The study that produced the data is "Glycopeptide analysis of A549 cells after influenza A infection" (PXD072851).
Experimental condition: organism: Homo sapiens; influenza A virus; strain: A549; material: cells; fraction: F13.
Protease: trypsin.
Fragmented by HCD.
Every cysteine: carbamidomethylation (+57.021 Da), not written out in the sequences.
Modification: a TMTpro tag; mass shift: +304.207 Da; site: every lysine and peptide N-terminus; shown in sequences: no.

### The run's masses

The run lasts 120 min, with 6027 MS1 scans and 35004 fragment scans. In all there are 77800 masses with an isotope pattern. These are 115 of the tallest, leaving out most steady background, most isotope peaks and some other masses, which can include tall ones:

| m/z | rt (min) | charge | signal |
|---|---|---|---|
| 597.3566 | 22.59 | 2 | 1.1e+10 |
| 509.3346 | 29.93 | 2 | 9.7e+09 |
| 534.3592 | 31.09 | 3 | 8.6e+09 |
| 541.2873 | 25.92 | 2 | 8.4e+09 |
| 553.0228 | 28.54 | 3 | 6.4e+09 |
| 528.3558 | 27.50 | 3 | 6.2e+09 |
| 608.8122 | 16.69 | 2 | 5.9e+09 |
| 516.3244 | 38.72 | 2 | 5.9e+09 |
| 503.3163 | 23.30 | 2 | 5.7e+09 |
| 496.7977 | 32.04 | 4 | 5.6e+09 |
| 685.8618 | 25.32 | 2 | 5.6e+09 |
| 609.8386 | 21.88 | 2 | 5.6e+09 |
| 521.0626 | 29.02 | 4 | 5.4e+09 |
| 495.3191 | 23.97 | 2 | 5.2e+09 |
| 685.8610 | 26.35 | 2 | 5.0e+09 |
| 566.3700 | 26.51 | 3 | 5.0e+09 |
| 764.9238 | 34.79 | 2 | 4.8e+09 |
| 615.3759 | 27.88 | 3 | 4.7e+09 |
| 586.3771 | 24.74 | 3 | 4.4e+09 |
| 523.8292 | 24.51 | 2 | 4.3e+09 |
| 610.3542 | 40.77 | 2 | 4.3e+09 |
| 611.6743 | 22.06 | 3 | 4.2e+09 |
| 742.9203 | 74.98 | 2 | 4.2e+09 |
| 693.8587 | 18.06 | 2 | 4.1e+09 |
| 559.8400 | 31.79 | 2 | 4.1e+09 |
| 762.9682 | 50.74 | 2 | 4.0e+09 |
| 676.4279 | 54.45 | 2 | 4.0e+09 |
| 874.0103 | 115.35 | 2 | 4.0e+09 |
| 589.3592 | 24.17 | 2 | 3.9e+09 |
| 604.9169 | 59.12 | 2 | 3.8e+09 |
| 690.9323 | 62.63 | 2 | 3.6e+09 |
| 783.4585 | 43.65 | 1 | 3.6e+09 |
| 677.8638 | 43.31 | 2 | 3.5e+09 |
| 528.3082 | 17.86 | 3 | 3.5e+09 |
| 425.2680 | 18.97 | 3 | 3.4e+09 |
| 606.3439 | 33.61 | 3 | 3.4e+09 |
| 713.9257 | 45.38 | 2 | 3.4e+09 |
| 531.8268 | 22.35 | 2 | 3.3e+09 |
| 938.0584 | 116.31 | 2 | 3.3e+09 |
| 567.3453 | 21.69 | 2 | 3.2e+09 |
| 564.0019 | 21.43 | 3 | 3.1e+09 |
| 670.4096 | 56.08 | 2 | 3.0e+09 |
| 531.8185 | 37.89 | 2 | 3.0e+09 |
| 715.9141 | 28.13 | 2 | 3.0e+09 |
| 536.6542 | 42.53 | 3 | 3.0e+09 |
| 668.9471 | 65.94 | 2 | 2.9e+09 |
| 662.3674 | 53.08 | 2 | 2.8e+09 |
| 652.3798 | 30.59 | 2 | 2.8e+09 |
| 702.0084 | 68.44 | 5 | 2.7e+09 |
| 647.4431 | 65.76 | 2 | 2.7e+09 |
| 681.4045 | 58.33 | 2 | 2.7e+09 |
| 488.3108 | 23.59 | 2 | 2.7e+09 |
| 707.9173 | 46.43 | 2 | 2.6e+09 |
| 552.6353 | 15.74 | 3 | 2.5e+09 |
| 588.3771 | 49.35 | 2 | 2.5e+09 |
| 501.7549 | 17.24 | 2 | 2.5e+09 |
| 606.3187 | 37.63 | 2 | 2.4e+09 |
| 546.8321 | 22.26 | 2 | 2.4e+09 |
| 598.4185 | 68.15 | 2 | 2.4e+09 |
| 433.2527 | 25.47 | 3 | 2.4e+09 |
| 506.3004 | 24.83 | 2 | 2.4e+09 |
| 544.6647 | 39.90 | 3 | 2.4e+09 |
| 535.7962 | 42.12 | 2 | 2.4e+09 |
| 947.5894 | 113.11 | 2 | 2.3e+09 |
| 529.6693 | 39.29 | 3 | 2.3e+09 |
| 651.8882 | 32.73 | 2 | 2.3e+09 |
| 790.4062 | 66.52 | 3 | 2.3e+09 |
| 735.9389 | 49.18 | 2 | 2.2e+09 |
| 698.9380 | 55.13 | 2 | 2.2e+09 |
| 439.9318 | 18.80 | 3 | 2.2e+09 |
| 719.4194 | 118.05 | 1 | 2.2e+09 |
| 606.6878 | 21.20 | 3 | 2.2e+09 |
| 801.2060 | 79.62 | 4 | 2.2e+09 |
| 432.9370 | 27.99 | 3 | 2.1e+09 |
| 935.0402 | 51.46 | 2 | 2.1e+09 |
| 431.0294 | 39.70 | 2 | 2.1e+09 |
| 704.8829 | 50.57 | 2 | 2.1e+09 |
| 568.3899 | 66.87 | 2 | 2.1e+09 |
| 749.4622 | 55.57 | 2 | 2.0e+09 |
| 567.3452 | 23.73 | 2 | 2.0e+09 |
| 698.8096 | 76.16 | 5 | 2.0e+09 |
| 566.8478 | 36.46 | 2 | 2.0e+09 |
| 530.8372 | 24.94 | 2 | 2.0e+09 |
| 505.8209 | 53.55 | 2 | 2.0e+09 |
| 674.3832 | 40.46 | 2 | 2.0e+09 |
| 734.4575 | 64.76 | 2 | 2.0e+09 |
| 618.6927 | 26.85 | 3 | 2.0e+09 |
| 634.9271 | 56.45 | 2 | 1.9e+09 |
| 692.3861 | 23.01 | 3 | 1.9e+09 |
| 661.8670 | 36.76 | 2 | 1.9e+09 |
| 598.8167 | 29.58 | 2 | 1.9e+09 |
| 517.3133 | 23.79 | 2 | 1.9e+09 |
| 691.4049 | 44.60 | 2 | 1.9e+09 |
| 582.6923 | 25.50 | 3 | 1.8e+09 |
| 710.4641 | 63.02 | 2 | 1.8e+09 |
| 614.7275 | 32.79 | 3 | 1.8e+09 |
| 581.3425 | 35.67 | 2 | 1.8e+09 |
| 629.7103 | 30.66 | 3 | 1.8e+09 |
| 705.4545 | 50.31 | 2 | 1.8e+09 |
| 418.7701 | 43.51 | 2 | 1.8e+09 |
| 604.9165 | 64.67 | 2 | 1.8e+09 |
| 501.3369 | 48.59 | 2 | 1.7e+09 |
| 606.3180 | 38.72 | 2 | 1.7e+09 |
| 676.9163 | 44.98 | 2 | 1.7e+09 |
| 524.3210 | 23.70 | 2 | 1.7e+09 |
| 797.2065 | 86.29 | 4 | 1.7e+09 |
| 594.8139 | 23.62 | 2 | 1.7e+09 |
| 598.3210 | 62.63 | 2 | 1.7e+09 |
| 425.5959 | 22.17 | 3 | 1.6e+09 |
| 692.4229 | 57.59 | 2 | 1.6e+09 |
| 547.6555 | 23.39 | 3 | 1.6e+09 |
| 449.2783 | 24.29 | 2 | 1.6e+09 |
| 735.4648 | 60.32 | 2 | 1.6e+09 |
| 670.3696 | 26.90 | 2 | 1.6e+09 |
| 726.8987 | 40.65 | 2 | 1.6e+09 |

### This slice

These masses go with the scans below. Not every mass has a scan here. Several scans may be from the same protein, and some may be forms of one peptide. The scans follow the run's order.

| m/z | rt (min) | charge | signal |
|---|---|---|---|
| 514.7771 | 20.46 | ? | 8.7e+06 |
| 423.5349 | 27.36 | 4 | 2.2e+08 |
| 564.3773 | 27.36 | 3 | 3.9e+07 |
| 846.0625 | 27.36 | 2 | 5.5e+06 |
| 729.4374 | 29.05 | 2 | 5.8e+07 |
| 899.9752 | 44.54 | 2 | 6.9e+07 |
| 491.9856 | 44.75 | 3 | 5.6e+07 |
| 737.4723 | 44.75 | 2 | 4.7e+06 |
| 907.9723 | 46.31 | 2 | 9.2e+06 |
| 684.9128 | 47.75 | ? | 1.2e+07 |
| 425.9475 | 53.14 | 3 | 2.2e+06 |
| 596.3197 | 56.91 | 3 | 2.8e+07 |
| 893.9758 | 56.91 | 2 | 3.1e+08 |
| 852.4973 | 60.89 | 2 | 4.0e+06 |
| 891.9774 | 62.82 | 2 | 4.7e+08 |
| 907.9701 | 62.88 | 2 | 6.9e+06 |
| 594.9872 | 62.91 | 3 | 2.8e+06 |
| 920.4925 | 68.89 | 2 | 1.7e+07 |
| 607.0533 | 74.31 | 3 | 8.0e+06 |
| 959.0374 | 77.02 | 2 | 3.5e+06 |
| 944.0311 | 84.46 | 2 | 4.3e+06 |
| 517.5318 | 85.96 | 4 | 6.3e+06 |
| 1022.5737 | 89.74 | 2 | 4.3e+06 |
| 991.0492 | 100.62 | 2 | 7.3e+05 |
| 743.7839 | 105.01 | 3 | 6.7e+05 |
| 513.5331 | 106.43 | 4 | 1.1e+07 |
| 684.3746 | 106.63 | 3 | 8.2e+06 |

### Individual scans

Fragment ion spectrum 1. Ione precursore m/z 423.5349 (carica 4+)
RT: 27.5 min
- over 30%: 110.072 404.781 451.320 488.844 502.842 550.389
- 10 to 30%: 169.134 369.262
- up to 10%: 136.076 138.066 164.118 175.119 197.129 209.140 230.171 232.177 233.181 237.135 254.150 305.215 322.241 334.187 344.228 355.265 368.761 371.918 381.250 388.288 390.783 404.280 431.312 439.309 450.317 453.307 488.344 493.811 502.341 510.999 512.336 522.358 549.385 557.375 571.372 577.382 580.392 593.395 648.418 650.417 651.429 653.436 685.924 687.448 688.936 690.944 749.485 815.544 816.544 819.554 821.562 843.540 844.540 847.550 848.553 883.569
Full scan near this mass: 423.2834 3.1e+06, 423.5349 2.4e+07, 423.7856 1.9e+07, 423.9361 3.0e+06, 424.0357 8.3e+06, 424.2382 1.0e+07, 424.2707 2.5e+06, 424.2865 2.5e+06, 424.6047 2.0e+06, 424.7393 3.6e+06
Sequence: KAPVHVK
Certainty: very high
Peak assignments:
ion	m/z
H immonium	110.072
int. PV-28	169.134
int. PV	197.129
int. VH-28	209.140
int. VH	237.135
cleaved tag	305.215
int. PVH	334.187
y3^2+	344.228
b1^2+	369.262
b5^3+	381.250
b2^2+	404.781
y1	451.320
b3^2+	453.307
b4^2+	502.842
y2	550.389
b5^2+	571.372
y3	687.448
y5	883.569

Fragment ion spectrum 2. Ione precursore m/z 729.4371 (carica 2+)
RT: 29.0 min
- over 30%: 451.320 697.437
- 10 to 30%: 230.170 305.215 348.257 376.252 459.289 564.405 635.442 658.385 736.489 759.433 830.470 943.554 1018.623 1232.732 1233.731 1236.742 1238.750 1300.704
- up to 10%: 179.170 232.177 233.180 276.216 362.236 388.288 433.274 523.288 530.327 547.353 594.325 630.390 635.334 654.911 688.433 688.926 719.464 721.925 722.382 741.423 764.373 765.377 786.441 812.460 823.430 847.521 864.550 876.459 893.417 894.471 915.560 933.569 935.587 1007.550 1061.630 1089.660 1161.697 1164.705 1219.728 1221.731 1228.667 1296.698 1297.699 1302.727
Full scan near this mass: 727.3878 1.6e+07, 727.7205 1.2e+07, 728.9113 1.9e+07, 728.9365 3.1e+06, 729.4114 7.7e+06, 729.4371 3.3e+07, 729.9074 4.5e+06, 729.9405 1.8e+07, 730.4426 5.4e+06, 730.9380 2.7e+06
Sequence: AM[+15.9949]AQTAIK
Certainty: very high
Peak assignments:
ion	m/z
cleaved tag	305.215
a1	348.257
b1	376.252
y1	451.320
y6-18^2+	459.289
b2	523.288
b3-64	530.327
y2	564.405
b3	594.325
y3	635.442
b4-64	658.385
parent-64^2+	697.437
y4-17	719.464
b4	722.382
y4	736.489
b5-64	759.433
b5	823.430
b6-64	830.470
y5-17	847.521
y5	864.550
b6-18	876.459
b6	894.471
y6	935.587
b7-64	943.554
b7	1007.550
y7-64	1018.623

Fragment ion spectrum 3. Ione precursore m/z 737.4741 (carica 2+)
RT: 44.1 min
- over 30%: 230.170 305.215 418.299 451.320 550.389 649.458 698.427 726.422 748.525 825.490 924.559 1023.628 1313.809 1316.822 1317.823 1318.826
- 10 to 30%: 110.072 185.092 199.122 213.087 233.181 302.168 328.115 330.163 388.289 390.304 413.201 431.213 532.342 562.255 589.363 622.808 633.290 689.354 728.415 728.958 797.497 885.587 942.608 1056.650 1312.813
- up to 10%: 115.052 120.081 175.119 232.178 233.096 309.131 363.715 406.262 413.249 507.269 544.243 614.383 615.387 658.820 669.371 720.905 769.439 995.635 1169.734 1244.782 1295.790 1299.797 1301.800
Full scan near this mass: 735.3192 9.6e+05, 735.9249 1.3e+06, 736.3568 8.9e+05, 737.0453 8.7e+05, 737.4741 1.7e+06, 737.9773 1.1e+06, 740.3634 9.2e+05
Sequence: LNGHVVVK
Certainty: very high
Peak assignments:
ion	m/z
H immonium	110.072
cleaved tag	305.215
int. NGH	309.131
b4^2+	363.715
a1	390.304
b5^2+	413.249
b1	418.299
y1	451.320
b2	532.342
y2	550.389
b3	589.363
y3	649.458
a4	698.427
b4	726.422
parent-17^2+	728.958
y4	748.525
a5	797.497
b5	825.490
y5	885.587
b6	924.559
y6	942.608
a7	995.635
b7	1023.628
y7	1056.650

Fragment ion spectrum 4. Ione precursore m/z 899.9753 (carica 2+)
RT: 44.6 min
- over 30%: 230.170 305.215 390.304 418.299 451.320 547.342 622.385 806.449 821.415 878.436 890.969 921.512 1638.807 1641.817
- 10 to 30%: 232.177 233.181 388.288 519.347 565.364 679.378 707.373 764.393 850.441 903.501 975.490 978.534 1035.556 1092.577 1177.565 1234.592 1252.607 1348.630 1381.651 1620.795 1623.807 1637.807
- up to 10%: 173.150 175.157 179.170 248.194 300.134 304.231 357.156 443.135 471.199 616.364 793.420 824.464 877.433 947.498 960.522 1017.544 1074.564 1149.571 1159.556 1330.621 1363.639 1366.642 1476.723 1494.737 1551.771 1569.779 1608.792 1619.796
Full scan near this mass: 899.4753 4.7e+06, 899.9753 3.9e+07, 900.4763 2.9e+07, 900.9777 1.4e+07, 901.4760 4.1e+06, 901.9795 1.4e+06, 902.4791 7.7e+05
Sequence: LECGGGPW[+15.9949]GNK
Certainty: high
Peak assignments:
ion	m/z
int. PW[+15.9949]	300.134
cleaved tag	305.215
int. GPW[+15.9949]	357.156
a1	390.304
b1	418.299
y1	451.320
int. PW[+15.9949]GN	471.199
a2	519.347
b2	547.342
y2	565.364
y3	622.385
a3	679.378
b3	707.373
b4	764.393
a5	793.420
y4-18	806.449
b5	821.415
y4	824.464
a6	850.441
b6	878.436
parent-18^2+	890.969
y5	921.512
a7	947.498
b7	975.490
y6	978.534
y7	1035.556
y8	1092.577
a8	1149.571
b8-18	1159.556
b8	1177.565
b9	1234.592
y9	1252.607
b10-18	1330.621
b10	1348.630
y10-18	1363.639
y10	1381.651

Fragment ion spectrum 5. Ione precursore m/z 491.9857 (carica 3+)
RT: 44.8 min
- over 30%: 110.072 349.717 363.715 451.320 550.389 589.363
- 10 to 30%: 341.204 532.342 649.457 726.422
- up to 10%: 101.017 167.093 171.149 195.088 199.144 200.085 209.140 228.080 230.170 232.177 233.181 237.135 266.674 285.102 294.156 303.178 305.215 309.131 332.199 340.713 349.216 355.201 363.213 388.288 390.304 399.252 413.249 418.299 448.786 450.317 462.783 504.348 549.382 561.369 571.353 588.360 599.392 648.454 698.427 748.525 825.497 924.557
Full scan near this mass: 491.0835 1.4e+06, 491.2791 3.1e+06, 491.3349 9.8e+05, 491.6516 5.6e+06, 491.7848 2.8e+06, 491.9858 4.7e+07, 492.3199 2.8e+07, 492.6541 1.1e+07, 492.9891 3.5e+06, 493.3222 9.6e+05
Same neutral mass as scan 3, at another charge. The peaks in common include that scan's b4^2+, b5, b5^2+, b6, y1, y2, y3 and y4.
Sequence: LNGHVVVK
Certainty: very high
Peak assignments:
ion	m/z
H immonium	110.072
int. GH-28	167.093
int. VV-28	171.149
int. GH	195.088
int. VV	199.144
int. HV-28	209.140
int. HV	237.135
int. GHV	294.156
cleaved tag	305.215
int. NGH	309.131
b4-17^2+	355.201
b4^2+	363.715
a1	390.304
b5^2+	413.249
b1	418.299
y1	451.320
b6^2+	462.783
a2	504.348
b2	532.342
y2	550.389
a3	561.369
b3-18	571.353
b3	589.363
y3	649.457
a4	698.427
b4	726.422
y4	748.525
b5	825.497
b6	924.557

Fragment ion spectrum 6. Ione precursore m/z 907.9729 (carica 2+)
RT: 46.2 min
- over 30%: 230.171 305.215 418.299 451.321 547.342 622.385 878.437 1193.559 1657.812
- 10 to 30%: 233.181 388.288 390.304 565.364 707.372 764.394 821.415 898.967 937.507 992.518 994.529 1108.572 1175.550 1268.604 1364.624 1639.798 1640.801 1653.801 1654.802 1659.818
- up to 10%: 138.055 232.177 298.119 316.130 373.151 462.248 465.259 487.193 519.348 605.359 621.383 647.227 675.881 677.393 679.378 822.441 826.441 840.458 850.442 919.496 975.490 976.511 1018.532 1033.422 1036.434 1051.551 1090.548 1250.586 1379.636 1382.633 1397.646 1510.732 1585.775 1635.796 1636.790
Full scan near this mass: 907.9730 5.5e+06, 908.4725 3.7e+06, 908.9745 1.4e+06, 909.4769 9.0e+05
Compared with scan 4, the neutral mass is about 16.00 Da heavier. The peaks in common include that scan's b3, b4, b5, b6, b7, y1, y2 and y3. Shifted by that mass: scan 4's b8 to 1193.559, b9 to 1250.586, b10 to 1364.624, y4 to 840.458, y5 to 937.507.
Sequence: LECGGGPW[+31.9898]GNK
Certainty: high
Peak assignments:
ion	m/z
cleaved tag	305.215
int. PW[+31.9898]	316.130
int. GPW[+31.9898]	373.151
a1	390.304
b1	418.299
y1	451.321
int. PW[+31.9898]GN	487.193
a2	519.348
b2	547.342
y2	565.364
y3-17	605.359
y3	622.385
a3	679.378
b3	707.372
b4	764.394
b5	821.415
y4-18	822.441
y4	840.458
a6	850.442
b6	878.437
parent-18^2+	898.967
y5	937.507
b7	975.490
y6	994.529
y7	1051.551
y8	1108.572
b8-18	1175.550
b8	1193.559
b9	1250.586
y9	1268.604
b10	1364.624
y10-18	1379.636
y10	1397.646

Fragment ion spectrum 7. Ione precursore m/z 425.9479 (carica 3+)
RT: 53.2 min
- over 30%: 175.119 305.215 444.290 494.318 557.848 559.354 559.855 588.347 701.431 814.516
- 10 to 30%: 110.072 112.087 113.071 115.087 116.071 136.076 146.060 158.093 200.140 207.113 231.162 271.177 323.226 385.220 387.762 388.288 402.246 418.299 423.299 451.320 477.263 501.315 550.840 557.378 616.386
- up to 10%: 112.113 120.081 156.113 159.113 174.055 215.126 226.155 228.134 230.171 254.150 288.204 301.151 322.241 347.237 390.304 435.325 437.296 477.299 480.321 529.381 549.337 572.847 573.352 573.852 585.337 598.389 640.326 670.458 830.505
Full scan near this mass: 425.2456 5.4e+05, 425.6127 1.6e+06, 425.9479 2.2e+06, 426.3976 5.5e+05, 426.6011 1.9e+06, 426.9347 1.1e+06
Sequence: RLLSVNIR via the M+1 peak
Certainty: very high
Peak assignments:
ion	m/z
R-17 immonium	112.087
y1-17	158.093
y1	175.119
b1^2+	231.162
y2-17	271.177
y2	288.204
int. SVN	301.151
cleaved tag	305.215
y3-17	385.220
b4^2+	387.762
y3	402.246
b5^2+	437.296
b6^2+	494.318
y4	501.315
b2-17	557.378
y5	588.347
b3-17	670.458
y6	701.431
y7	814.516

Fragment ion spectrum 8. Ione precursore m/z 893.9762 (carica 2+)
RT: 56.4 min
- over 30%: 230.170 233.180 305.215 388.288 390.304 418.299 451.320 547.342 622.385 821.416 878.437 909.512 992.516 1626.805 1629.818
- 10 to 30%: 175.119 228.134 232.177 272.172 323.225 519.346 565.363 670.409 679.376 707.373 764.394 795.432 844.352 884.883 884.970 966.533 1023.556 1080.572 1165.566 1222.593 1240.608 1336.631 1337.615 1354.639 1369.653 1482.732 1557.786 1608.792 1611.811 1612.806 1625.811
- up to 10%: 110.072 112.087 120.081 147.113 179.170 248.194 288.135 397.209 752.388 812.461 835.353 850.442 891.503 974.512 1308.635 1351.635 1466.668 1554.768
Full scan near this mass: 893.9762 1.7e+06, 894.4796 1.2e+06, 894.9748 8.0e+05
Against scan 4, this peptide measures about 12.00 Da lighter. Recurring here: that scan's b2, b3, b4, b5, b6, y1, y2 and y3. Shifted by that mass: that scan's b8 to 1165.566, b9 to 1222.593, b10 to 1336.631, y4 to 812.461, y5 to 909.512.
Sequence: LECGGGPW[+3.9949]GNK
Certainty: high
Peak assignments:
ion	m/z
int. PW[+3.9949]	288.135
cleaved tag	305.215
a1	390.304
b1	418.299
y1	451.320
a2	519.346
b2	547.342
y2	565.363
y3	622.385
a3	679.376
b3	707.373
b4	764.394
y4-17	795.432
y4	812.461
b5	821.416
a6	850.442
b6	878.437
parent-18^2+	884.970
y5	909.512
y6	966.533
y7	1023.556
y8	1080.572
b8	1165.566
b9	1222.593
y9	1240.608
a10	1308.635
b10	1336.631
y10-18	1351.635
y10	1369.653

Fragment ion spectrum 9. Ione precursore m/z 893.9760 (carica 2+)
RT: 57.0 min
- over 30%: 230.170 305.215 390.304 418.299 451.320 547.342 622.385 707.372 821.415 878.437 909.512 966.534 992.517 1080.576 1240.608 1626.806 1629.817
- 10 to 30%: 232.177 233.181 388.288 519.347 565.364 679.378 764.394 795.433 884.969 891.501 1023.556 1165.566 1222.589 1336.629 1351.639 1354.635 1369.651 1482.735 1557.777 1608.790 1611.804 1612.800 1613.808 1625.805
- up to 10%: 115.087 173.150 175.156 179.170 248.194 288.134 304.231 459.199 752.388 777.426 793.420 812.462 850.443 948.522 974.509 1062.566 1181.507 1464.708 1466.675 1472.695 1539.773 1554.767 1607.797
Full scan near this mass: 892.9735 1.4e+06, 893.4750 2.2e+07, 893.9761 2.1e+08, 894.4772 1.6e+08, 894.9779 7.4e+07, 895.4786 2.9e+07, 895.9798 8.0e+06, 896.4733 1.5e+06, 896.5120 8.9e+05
The same precursor as scan 8. Shared peaks include that scan's y3, y4, y5, y6, y7, y8, y9 and y10.
Sequence: LECGGGPW[+3.9949]GNK
Certainty: high
Peak assignments:
ion	m/z
int. PW[+3.9949]	288.134
cleaved tag	305.215
a1	390.304
b1	418.299
y1	451.320
int. PW[+3.9949]GN	459.199
a2	519.347
b2	547.342
y2	565.364
y3	622.385
a3	679.378
b3	707.372
b4	764.394
a5	793.420
y4-17	795.433
y4	812.462
b5	821.415
a6	850.443
b6	878.437
parent-18^2+	884.969
y5	909.512
y6	966.534
y7	1023.556
y8	1080.576
b8	1165.566
b9	1222.589
y9	1240.608
b10	1336.629
y10-18	1351.639
y10	1369.651

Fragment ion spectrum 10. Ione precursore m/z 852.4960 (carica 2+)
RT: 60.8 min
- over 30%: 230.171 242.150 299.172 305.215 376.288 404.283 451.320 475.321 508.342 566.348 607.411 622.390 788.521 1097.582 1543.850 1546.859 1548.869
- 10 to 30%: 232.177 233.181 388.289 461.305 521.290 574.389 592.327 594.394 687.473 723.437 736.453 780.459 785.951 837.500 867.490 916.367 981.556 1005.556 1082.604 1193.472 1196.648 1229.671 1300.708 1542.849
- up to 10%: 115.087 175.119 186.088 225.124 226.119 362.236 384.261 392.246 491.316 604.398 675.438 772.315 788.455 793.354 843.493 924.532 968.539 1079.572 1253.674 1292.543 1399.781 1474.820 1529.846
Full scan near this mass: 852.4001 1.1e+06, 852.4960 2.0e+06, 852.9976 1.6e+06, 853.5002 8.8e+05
Sequence: VAFTGSTEVGK
Certainty: very high
Peak assignments:
ion	m/z
cleaved tag	305.215
a1	376.288
b1	404.283
y1	451.320
b2	475.321
y2-17	491.316
y2	508.342
a3	594.394
y3	607.411
b3	622.390
b4	723.437
y4	736.453
b5	780.459
y5	837.500
parent-18^2+	843.493
b6	867.490
y6	924.532
b7	968.539
y7	981.556
b8-18	1079.572
y8	1082.604
b8	1097.582
b9	1196.648
y9	1229.671
b10	1253.674
y10	1300.708

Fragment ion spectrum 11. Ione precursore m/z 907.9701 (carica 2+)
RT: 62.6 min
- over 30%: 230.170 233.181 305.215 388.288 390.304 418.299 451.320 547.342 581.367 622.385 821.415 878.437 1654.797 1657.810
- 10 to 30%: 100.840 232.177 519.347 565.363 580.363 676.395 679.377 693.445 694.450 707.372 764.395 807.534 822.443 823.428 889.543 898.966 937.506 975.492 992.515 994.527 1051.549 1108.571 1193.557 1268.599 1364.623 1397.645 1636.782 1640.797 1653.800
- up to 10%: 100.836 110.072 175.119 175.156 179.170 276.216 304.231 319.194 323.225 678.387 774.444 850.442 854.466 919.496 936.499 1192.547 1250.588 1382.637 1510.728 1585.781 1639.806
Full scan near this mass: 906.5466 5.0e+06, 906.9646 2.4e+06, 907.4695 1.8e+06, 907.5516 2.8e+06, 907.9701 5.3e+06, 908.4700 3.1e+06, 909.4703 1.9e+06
The same precursor as scan 6, but 16 min later. Shared peaks include scan 6's y2, y3, y5, y6, y7, y8, y9 and y10.
Sequence: LECGGGPW[+31.9898]GNK
Certainty: high
Peak assignments:
ion	m/z
cleaved tag	305.215
a1	390.304
b1	418.299
y1	451.320
a2	519.347
b2	547.342
y2	565.363
y3	622.385
a3	679.377
b3	707.372
b4	764.395
b5	821.415
y4-18	822.443
y4-17	823.428
a6	850.442
b6	878.437
parent-18^2+	898.966
y5	937.506
b7	975.492
y6	994.527
y7	1051.549
y8	1108.571
b8	1193.557
b9	1250.588
y9	1268.599
b10	1364.623
y10	1397.645

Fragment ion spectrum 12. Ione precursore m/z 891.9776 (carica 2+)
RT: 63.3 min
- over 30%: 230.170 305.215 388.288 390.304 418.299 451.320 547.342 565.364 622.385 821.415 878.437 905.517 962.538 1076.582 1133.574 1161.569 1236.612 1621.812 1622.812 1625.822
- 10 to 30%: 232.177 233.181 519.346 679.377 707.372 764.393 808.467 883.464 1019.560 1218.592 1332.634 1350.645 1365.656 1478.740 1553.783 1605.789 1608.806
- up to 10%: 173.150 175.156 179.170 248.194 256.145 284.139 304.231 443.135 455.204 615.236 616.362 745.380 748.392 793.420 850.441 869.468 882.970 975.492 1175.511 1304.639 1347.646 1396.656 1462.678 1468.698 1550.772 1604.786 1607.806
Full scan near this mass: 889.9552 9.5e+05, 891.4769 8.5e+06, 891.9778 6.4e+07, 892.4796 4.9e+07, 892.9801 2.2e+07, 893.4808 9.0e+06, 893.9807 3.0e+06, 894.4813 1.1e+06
Compared with scan 9, this peptide measures about 4.00 Da lighter. The peaks in common include scan 9's b2, b3, b4, b5, b6, y1, y2 and y3. Shifted by that mass: that scan's b8 to 1161.569, b9 to 1218.592, b10 to 1332.634, y4 to 808.467, y5 to 905.517.
Sequence: LECGGGPWGNK
Certainty: very high
Peak assignments:
ion	m/z
int. PW-28	256.145
int. PW	284.139
cleaved tag	305.215
a1	390.304
b1	418.299
y1	451.320
int. PWGN	455.204
a2	519.346
b2	547.342
y2	565.364
y3	622.385
a3	679.377
b3	707.372
b4	764.393
a5	793.420
y4	808.467
b5	821.415
a6	850.441
b6	878.437
parent-18^2+	882.970
parent-17^2+	883.464
y5	905.517
y6	962.538
b7	975.492
y7	1019.560
y8	1076.582
a8	1133.574
b8	1161.569
b9	1218.592
y9	1236.612
a10	1304.639
b10	1332.634
y10-18	1347.646
y10	1365.656

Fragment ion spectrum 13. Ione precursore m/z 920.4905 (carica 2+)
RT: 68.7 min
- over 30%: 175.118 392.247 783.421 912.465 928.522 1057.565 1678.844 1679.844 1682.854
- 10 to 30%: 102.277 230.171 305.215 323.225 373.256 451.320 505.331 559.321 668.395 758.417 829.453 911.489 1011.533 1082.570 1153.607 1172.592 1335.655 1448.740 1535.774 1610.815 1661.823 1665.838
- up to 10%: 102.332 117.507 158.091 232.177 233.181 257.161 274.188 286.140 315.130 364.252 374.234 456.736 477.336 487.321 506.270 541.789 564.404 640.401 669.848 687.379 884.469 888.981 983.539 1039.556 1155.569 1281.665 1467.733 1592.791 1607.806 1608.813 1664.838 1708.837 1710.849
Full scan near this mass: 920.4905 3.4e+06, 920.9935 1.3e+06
Sequence: SLYDEVAAQGEVVR
Certainty: very high
Peak assignments:
ion	m/z
y1-17	158.091
y1	175.118
y2-17	257.161
y2	274.188
int. GEV	286.140
cleaved tag	305.215
int. QGE	315.130
a1	364.252
y3	373.256
b1	392.247
a2	477.336
b2-18	487.321
b2	505.331
y5	559.321
a3	640.401
b3	668.395
y6	687.379
y7	758.417
b4	783.421
y8	829.453
a5	884.469
parent-18^2+	911.489
b5	912.465
y9	928.522
a6	983.539
b6	1011.533
y10-18	1039.556
y10	1057.565
b7	1082.570
b8	1153.607
y11-17	1155.569
y11	1172.592
b9	1281.665
y12	1335.655
y13	1448.740
b11	1467.733

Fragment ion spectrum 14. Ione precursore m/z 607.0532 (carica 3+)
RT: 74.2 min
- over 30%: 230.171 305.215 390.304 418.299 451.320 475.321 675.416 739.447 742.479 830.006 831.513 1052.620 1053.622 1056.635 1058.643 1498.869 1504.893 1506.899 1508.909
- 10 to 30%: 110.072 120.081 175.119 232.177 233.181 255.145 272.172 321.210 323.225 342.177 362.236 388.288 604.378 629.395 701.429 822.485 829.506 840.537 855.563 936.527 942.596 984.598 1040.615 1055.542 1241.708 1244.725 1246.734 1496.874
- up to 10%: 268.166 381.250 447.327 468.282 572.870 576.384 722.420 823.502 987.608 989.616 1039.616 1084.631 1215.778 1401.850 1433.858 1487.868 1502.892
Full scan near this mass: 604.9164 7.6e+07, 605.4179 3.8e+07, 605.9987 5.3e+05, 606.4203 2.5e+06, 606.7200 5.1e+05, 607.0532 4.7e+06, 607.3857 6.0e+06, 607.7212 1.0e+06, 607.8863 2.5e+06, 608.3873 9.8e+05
Sequence: IWAFNKK
Certainty: very high
Peak assignments:
ion	m/z
F immonium	120.081
cleaved tag	305.215
a1	390.304
b1	418.299
y1	451.320
y4^2+	572.870
a2	576.384
b2	604.378
b3	675.416
y6^2+	701.429
b4	822.485
b5	936.527
y5	1215.778
y6	1401.850
Another precursor seems to contribute: GLPGLLSPR (2+), giving y1 175.119, y2 272.172, b2 475.321, b4 629.395, y7 739.447, b5 742.479, b6 855.563, b7 942.596

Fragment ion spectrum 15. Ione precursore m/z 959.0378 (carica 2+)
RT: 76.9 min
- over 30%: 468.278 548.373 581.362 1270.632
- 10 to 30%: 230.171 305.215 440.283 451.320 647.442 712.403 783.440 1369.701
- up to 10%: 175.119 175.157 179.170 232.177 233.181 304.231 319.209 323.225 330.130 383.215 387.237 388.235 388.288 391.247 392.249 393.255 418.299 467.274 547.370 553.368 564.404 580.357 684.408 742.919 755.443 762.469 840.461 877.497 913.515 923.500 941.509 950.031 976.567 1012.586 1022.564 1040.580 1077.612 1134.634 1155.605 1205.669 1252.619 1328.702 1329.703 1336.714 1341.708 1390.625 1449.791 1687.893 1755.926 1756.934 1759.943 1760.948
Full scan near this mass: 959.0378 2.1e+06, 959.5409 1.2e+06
Sequence: YIMAGTVDDVPK
Certainty: very high
Peak assignments:
ion	m/z
cleaved tag	305.215
int. VDD	330.130
a1	440.283
y1	451.320
b1	468.278
y2	548.373
a2	553.368
b2	581.362
y3	647.442
a3	684.408
b3	712.403
a4	755.443
y4	762.469
b4	783.440
b5	840.461
y5	877.497
a6	913.515
b6-18	923.500
b6	941.509
parent-18^2+	950.031
y6	976.567
a7	1012.586
b7-18	1022.564
b7	1040.580
y7	1077.612
y8	1134.634
b8	1155.605
y9	1205.669
b9-18	1252.619
b9	1270.632
y10	1336.714
a10	1341.708
b10	1369.701
y11	1449.791

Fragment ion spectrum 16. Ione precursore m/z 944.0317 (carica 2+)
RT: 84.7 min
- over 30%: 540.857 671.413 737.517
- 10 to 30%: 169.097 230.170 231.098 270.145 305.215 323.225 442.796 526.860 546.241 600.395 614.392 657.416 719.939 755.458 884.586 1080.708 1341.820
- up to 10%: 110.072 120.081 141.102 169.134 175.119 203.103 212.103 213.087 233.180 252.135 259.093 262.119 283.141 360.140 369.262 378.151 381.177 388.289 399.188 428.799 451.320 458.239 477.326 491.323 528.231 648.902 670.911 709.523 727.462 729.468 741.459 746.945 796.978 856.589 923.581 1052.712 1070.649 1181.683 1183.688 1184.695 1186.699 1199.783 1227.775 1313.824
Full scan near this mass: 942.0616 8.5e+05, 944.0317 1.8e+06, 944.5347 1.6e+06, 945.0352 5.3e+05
Sequence: KFPVFNPATEE
Certainty: very high
Peak assignments:
ion	m/z
F immonium	120.081
int. PA-28	141.102
int. PA	169.097
int. TE-28	203.103
int. NP	212.103
int. TE-18	213.087
int. TE	231.098
int. PAT-18	252.135
y2-18	259.093
int. FN	262.119
int. PAT	270.145
int. NPA	283.141
cleaved tag	305.215
y3-18	360.140
y3	378.151
int. PATE	399.188
int. PVFN	458.239
y5-18	528.231
y5	546.241
b5^2+	614.392
b6^2+	671.413
a1	709.523
b7^2+	719.939
b1	737.517
b8-17^2+	746.945
b8^2+	755.458
b9-18^2+	796.978
a2	856.589
b2	884.586
a4	1052.712
b4	1080.708
a5	1199.783
b5	1227.775
a6	1313.824
b6	1341.820

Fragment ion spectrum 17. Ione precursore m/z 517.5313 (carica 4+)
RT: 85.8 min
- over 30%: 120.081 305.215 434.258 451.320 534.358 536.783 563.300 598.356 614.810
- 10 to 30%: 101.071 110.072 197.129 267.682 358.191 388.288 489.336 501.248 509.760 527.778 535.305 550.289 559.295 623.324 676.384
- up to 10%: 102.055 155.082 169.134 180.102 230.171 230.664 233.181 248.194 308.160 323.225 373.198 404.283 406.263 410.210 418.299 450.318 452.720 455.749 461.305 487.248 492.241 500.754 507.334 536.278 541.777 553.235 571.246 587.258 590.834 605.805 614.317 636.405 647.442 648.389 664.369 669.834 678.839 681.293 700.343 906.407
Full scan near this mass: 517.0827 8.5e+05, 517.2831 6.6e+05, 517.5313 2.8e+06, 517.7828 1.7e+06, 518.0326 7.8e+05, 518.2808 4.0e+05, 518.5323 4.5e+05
Sequence: EEIFGPVQQIM[+15.9949]K with an aluminium ion in place of three protons (+23.958 Da); the site is not settled
Certainty: low
Peak assignments:
ion	m/z
Q immonium	101.071
E immonium	102.055
F immonium	120.081
cleaved tag	305.215
a1	406.263
b1	434.258
y1	451.320
y2-64	534.358
b2	587.258
y2	598.356
y3-64	647.442
b3	700.343

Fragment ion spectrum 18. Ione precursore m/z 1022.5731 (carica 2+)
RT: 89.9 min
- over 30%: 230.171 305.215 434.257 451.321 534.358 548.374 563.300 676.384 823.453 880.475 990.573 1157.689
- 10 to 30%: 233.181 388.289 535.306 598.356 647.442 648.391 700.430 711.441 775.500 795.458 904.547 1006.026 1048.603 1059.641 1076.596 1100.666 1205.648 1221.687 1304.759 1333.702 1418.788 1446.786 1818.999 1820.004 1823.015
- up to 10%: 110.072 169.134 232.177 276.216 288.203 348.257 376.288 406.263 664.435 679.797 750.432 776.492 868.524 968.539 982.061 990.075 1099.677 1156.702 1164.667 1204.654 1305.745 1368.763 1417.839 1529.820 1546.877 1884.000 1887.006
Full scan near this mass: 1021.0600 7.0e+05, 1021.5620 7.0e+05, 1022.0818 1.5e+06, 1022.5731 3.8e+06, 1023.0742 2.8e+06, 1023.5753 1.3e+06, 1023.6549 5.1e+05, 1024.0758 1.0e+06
Sequence: EEIFGPVQ[+0.9840]QIM[+15.9949]K
Certainty: low
Other contenders: EEIFGPVQQ[+0.9840]IM[+15.9949]K [very low]
Peak assignments (first sequence):
ion	m/z
cleaved tag	305.215
a1	406.263
b1	434.257
y1	451.321
y2-64	534.358
a2	535.306
b2	563.300
y2	598.356
y3-64	647.442
a3	648.391
b3	676.384
y3	711.441
y4-64	775.500
a4	795.458
b4	823.453
b5	880.475
y5-64	904.547
y5	968.539
parent-64^2+	990.573
a7	1048.603
b7	1076.596
y7-64	1100.666
y8-64	1157.689
y7	1164.667
y8-17	1204.654
b8	1205.648
y8	1221.687
y9-64	1304.759
b9	1333.702
y9	1368.763
y10-64	1417.839
a10	1418.788
b10	1446.786
b11-64	1529.820
y11-64	1546.877

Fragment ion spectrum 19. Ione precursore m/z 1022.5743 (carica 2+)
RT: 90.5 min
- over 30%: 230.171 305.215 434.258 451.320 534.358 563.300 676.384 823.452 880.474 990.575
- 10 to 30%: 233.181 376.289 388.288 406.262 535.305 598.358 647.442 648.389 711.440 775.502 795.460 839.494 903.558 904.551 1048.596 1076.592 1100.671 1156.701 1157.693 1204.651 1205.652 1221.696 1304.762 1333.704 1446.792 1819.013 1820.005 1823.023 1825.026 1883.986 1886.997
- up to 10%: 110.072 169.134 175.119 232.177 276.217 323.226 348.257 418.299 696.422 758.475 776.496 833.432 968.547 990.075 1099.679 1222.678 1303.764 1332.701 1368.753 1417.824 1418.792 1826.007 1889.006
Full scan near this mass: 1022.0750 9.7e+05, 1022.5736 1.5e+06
Sequence: EEIFGPVQ[+0.9840]QIM[+15.9949]K
Certainty: high
Peak assignments:
ion	m/z
cleaved tag	305.215
a1	406.262
b1	434.258
y1	451.320
y2-64	534.358
a2	535.305
b2	563.300
y2	598.358
y3-64	647.442
a3	648.389
b3	676.384
y3	711.440
y4-64	775.502
a4	795.460
b4	823.452
y4	839.494
b5	880.474
y5	968.547
parent-64^2+	990.575
a7	1048.596
b7	1076.592
y7-64	1100.671
y8-64	1157.693
y8-17	1204.651
b8	1205.652
y8	1221.696
y9-64	1304.762
b9	1333.704
y9	1368.753
a10	1418.792
b10	1446.792

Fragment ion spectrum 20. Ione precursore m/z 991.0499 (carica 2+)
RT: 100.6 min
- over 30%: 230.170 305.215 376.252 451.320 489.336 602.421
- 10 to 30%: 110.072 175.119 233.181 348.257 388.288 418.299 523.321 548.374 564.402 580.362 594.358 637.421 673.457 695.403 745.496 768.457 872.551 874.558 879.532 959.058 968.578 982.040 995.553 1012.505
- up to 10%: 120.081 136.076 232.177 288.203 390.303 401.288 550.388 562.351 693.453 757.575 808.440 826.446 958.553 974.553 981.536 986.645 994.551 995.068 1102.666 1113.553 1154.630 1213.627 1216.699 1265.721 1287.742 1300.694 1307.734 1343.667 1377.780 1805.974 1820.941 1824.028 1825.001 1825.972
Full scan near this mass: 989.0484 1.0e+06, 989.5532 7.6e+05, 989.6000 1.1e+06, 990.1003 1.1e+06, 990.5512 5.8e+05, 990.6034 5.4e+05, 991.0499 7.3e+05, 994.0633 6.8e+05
Sequence: AFATMGETVMSVK via the M+1 peak
Certainty: very high
Peak assignments:
ion	m/z
F immonium	120.081
cleaved tag	305.215
a1	348.257
b1	376.252
y1	451.320
b2	523.321
y2	550.388
b3	594.358
y3	637.421
b4	695.403
y4	768.457
b5-18	808.440
b5	826.446
y6	968.578
parent-18^2+	981.536
parent-18^2+ 13C	982.040
b7	1012.505
b8	1113.553
b10	1343.667

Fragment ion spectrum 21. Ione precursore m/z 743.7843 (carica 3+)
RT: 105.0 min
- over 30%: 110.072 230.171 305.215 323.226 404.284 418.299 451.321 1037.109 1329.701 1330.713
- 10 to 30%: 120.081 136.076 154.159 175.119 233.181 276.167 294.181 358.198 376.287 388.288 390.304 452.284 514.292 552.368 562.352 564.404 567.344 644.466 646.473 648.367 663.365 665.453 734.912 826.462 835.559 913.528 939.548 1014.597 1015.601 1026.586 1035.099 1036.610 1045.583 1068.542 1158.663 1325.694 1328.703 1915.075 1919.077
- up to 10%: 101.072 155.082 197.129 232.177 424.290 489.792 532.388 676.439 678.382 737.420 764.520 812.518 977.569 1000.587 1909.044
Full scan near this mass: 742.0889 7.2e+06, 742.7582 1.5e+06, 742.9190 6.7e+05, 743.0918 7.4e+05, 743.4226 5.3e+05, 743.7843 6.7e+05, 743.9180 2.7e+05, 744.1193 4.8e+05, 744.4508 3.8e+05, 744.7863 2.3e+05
Sequence: EQTPLTALHVASLIK
Certainty: high
Peak assignments:
ion	m/z
Q immonium	101.072
H immonium	110.072
cleaved tag	305.215
y1	451.321
y2	564.404
b9^2+	648.367
b3	663.365
y4	764.520
y5	835.559
b7	1045.583
b8	1158.663

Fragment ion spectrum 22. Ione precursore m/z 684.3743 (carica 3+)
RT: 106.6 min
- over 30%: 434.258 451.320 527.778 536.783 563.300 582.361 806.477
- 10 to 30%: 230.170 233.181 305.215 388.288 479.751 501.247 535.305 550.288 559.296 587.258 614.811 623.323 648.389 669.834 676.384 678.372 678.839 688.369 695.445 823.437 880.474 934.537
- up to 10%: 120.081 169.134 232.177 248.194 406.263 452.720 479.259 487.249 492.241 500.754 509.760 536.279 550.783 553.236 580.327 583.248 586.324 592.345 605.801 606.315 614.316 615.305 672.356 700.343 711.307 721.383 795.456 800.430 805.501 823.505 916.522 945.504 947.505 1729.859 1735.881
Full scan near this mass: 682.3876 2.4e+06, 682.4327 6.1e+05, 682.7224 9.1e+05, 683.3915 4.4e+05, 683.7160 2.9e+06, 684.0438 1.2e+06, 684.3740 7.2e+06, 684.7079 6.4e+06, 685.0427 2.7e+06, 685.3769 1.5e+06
Sequence: no reliable match

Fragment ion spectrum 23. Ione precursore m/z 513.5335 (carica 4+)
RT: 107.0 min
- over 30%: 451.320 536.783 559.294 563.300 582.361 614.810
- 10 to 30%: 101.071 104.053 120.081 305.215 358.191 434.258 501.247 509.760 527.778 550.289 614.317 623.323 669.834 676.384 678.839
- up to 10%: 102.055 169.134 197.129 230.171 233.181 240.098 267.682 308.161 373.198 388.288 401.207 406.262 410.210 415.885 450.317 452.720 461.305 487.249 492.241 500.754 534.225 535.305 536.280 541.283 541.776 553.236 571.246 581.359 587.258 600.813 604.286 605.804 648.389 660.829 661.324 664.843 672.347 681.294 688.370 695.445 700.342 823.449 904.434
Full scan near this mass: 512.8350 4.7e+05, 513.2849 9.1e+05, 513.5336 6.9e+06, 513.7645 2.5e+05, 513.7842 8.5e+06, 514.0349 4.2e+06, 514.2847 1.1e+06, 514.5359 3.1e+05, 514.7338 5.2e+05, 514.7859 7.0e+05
Sequence: EEIFGPVQQIMK plus an aluminium ion in place of three protons (+23.958 Da), site not determined
Certainty: high
Peak assignments:
ion	m/z
Q immonium	101.071
E immonium	102.055
M immonium	104.053
F immonium	120.081
cleaved tag	305.215
a1	406.262
b1	434.258
y1	451.320
int. QQIM	501.247
y2	582.361
b2	587.258
a3	672.347
y9^2+	676.384
y3	695.445
b3	700.342
b5	904.434

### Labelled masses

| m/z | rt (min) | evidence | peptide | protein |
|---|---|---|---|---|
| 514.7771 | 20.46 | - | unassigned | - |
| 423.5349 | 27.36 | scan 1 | KAPVHVK | EPRS1 |
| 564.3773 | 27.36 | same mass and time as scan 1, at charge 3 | KAPVHVK | EPRS1 |
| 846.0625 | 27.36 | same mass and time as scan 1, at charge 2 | KAPVHVK | EPRS1 |
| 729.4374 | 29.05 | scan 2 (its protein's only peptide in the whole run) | AM[+15.9949]AQTAIK | CELF1 (rests on one peptide) |
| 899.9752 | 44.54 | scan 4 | LECGGGPW[+15.9949]GNK | ALDH1A1 |
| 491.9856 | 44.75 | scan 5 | LNGHVVVK | MLEC |
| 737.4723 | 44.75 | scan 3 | LNGHVVVK | MLEC |
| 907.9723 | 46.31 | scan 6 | LECGGGPW[+31.9898]GNK | ALDH1A1 |
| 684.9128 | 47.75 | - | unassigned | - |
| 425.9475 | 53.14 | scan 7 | RLLSVNIR via the M+1 peak | EPRS1 |
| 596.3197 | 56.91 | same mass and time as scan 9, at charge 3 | LECGGGPW[+3.9949]GNK | ALDH1A1 |
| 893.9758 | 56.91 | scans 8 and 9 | LECGGGPW[+3.9949]GNK | ALDH1A1 |
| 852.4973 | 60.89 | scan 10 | VAFTGSTEVGK | ALDH1A1 |
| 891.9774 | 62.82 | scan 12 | LECGGGPWGNK | ALDH1A1 |
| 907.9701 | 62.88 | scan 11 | LECGGGPW[+31.9898]GNK | ALDH1A1 |
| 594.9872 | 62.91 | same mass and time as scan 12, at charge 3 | LECGGGPWGNK | ALDH1A1 |
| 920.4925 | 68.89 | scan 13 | SLYDEVAAQGEVVR | EPRS1 |
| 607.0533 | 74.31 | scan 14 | IWAFNKK | EPRS1 |
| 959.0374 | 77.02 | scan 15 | YIMAGTVDDVPK | MLEC |
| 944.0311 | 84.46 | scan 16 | KFPVFNPATEE | ALDH1A1 |
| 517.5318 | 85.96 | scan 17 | EEIFGPVQQIM[+15.9949]K with an aluminium ion in place of three protons (+23.958 Da); the site is not settled (only a guess) | ALDH1A1, if the peptide is right |
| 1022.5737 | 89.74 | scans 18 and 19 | EEIFGPVQ[+0.9840]QIM[+15.9949]K | ALDH1A1 |
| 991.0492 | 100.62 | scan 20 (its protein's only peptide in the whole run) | AFATMGETVMSVK via the M+1 peak | TRNAU1AP (rests on one peptide) |
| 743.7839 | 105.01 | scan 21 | EQTPLTALHVASLIK | ALDH1A1 |
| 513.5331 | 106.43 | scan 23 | EEIFGPVQQIMK + an aluminium ion in place of three protons (+23.958 Da) (site open) | ALDH1A1 |
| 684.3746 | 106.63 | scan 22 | unassigned | - |

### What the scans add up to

- Scans 1, 7, 13 and 14: 4 peptides of Bifunctional glutamate/proline--tRNA ligase (EPRS1, P07814). These scans cover residues 142-148, 492-498, 825-838 and 1333-1340 of its 1512 residues.
- Scans 3, 5 and 15: 2 peptides of Malectin (MLEC, Q14165). These scans cover residues 144-151 and 209-220 of its 292 residues.
- Scans 4, 6, 8, 9, 10, 11, 12, 16, 18, 19, 21 and 23: 5 peptides of Aldehyde dehydrogenase 1A1 (ALDH1A1, P00352). These scans cover residues 37-47, 196-210, 242-252, 368-378 and 399-410 of its 501 residues. Scan 17 may belong here too.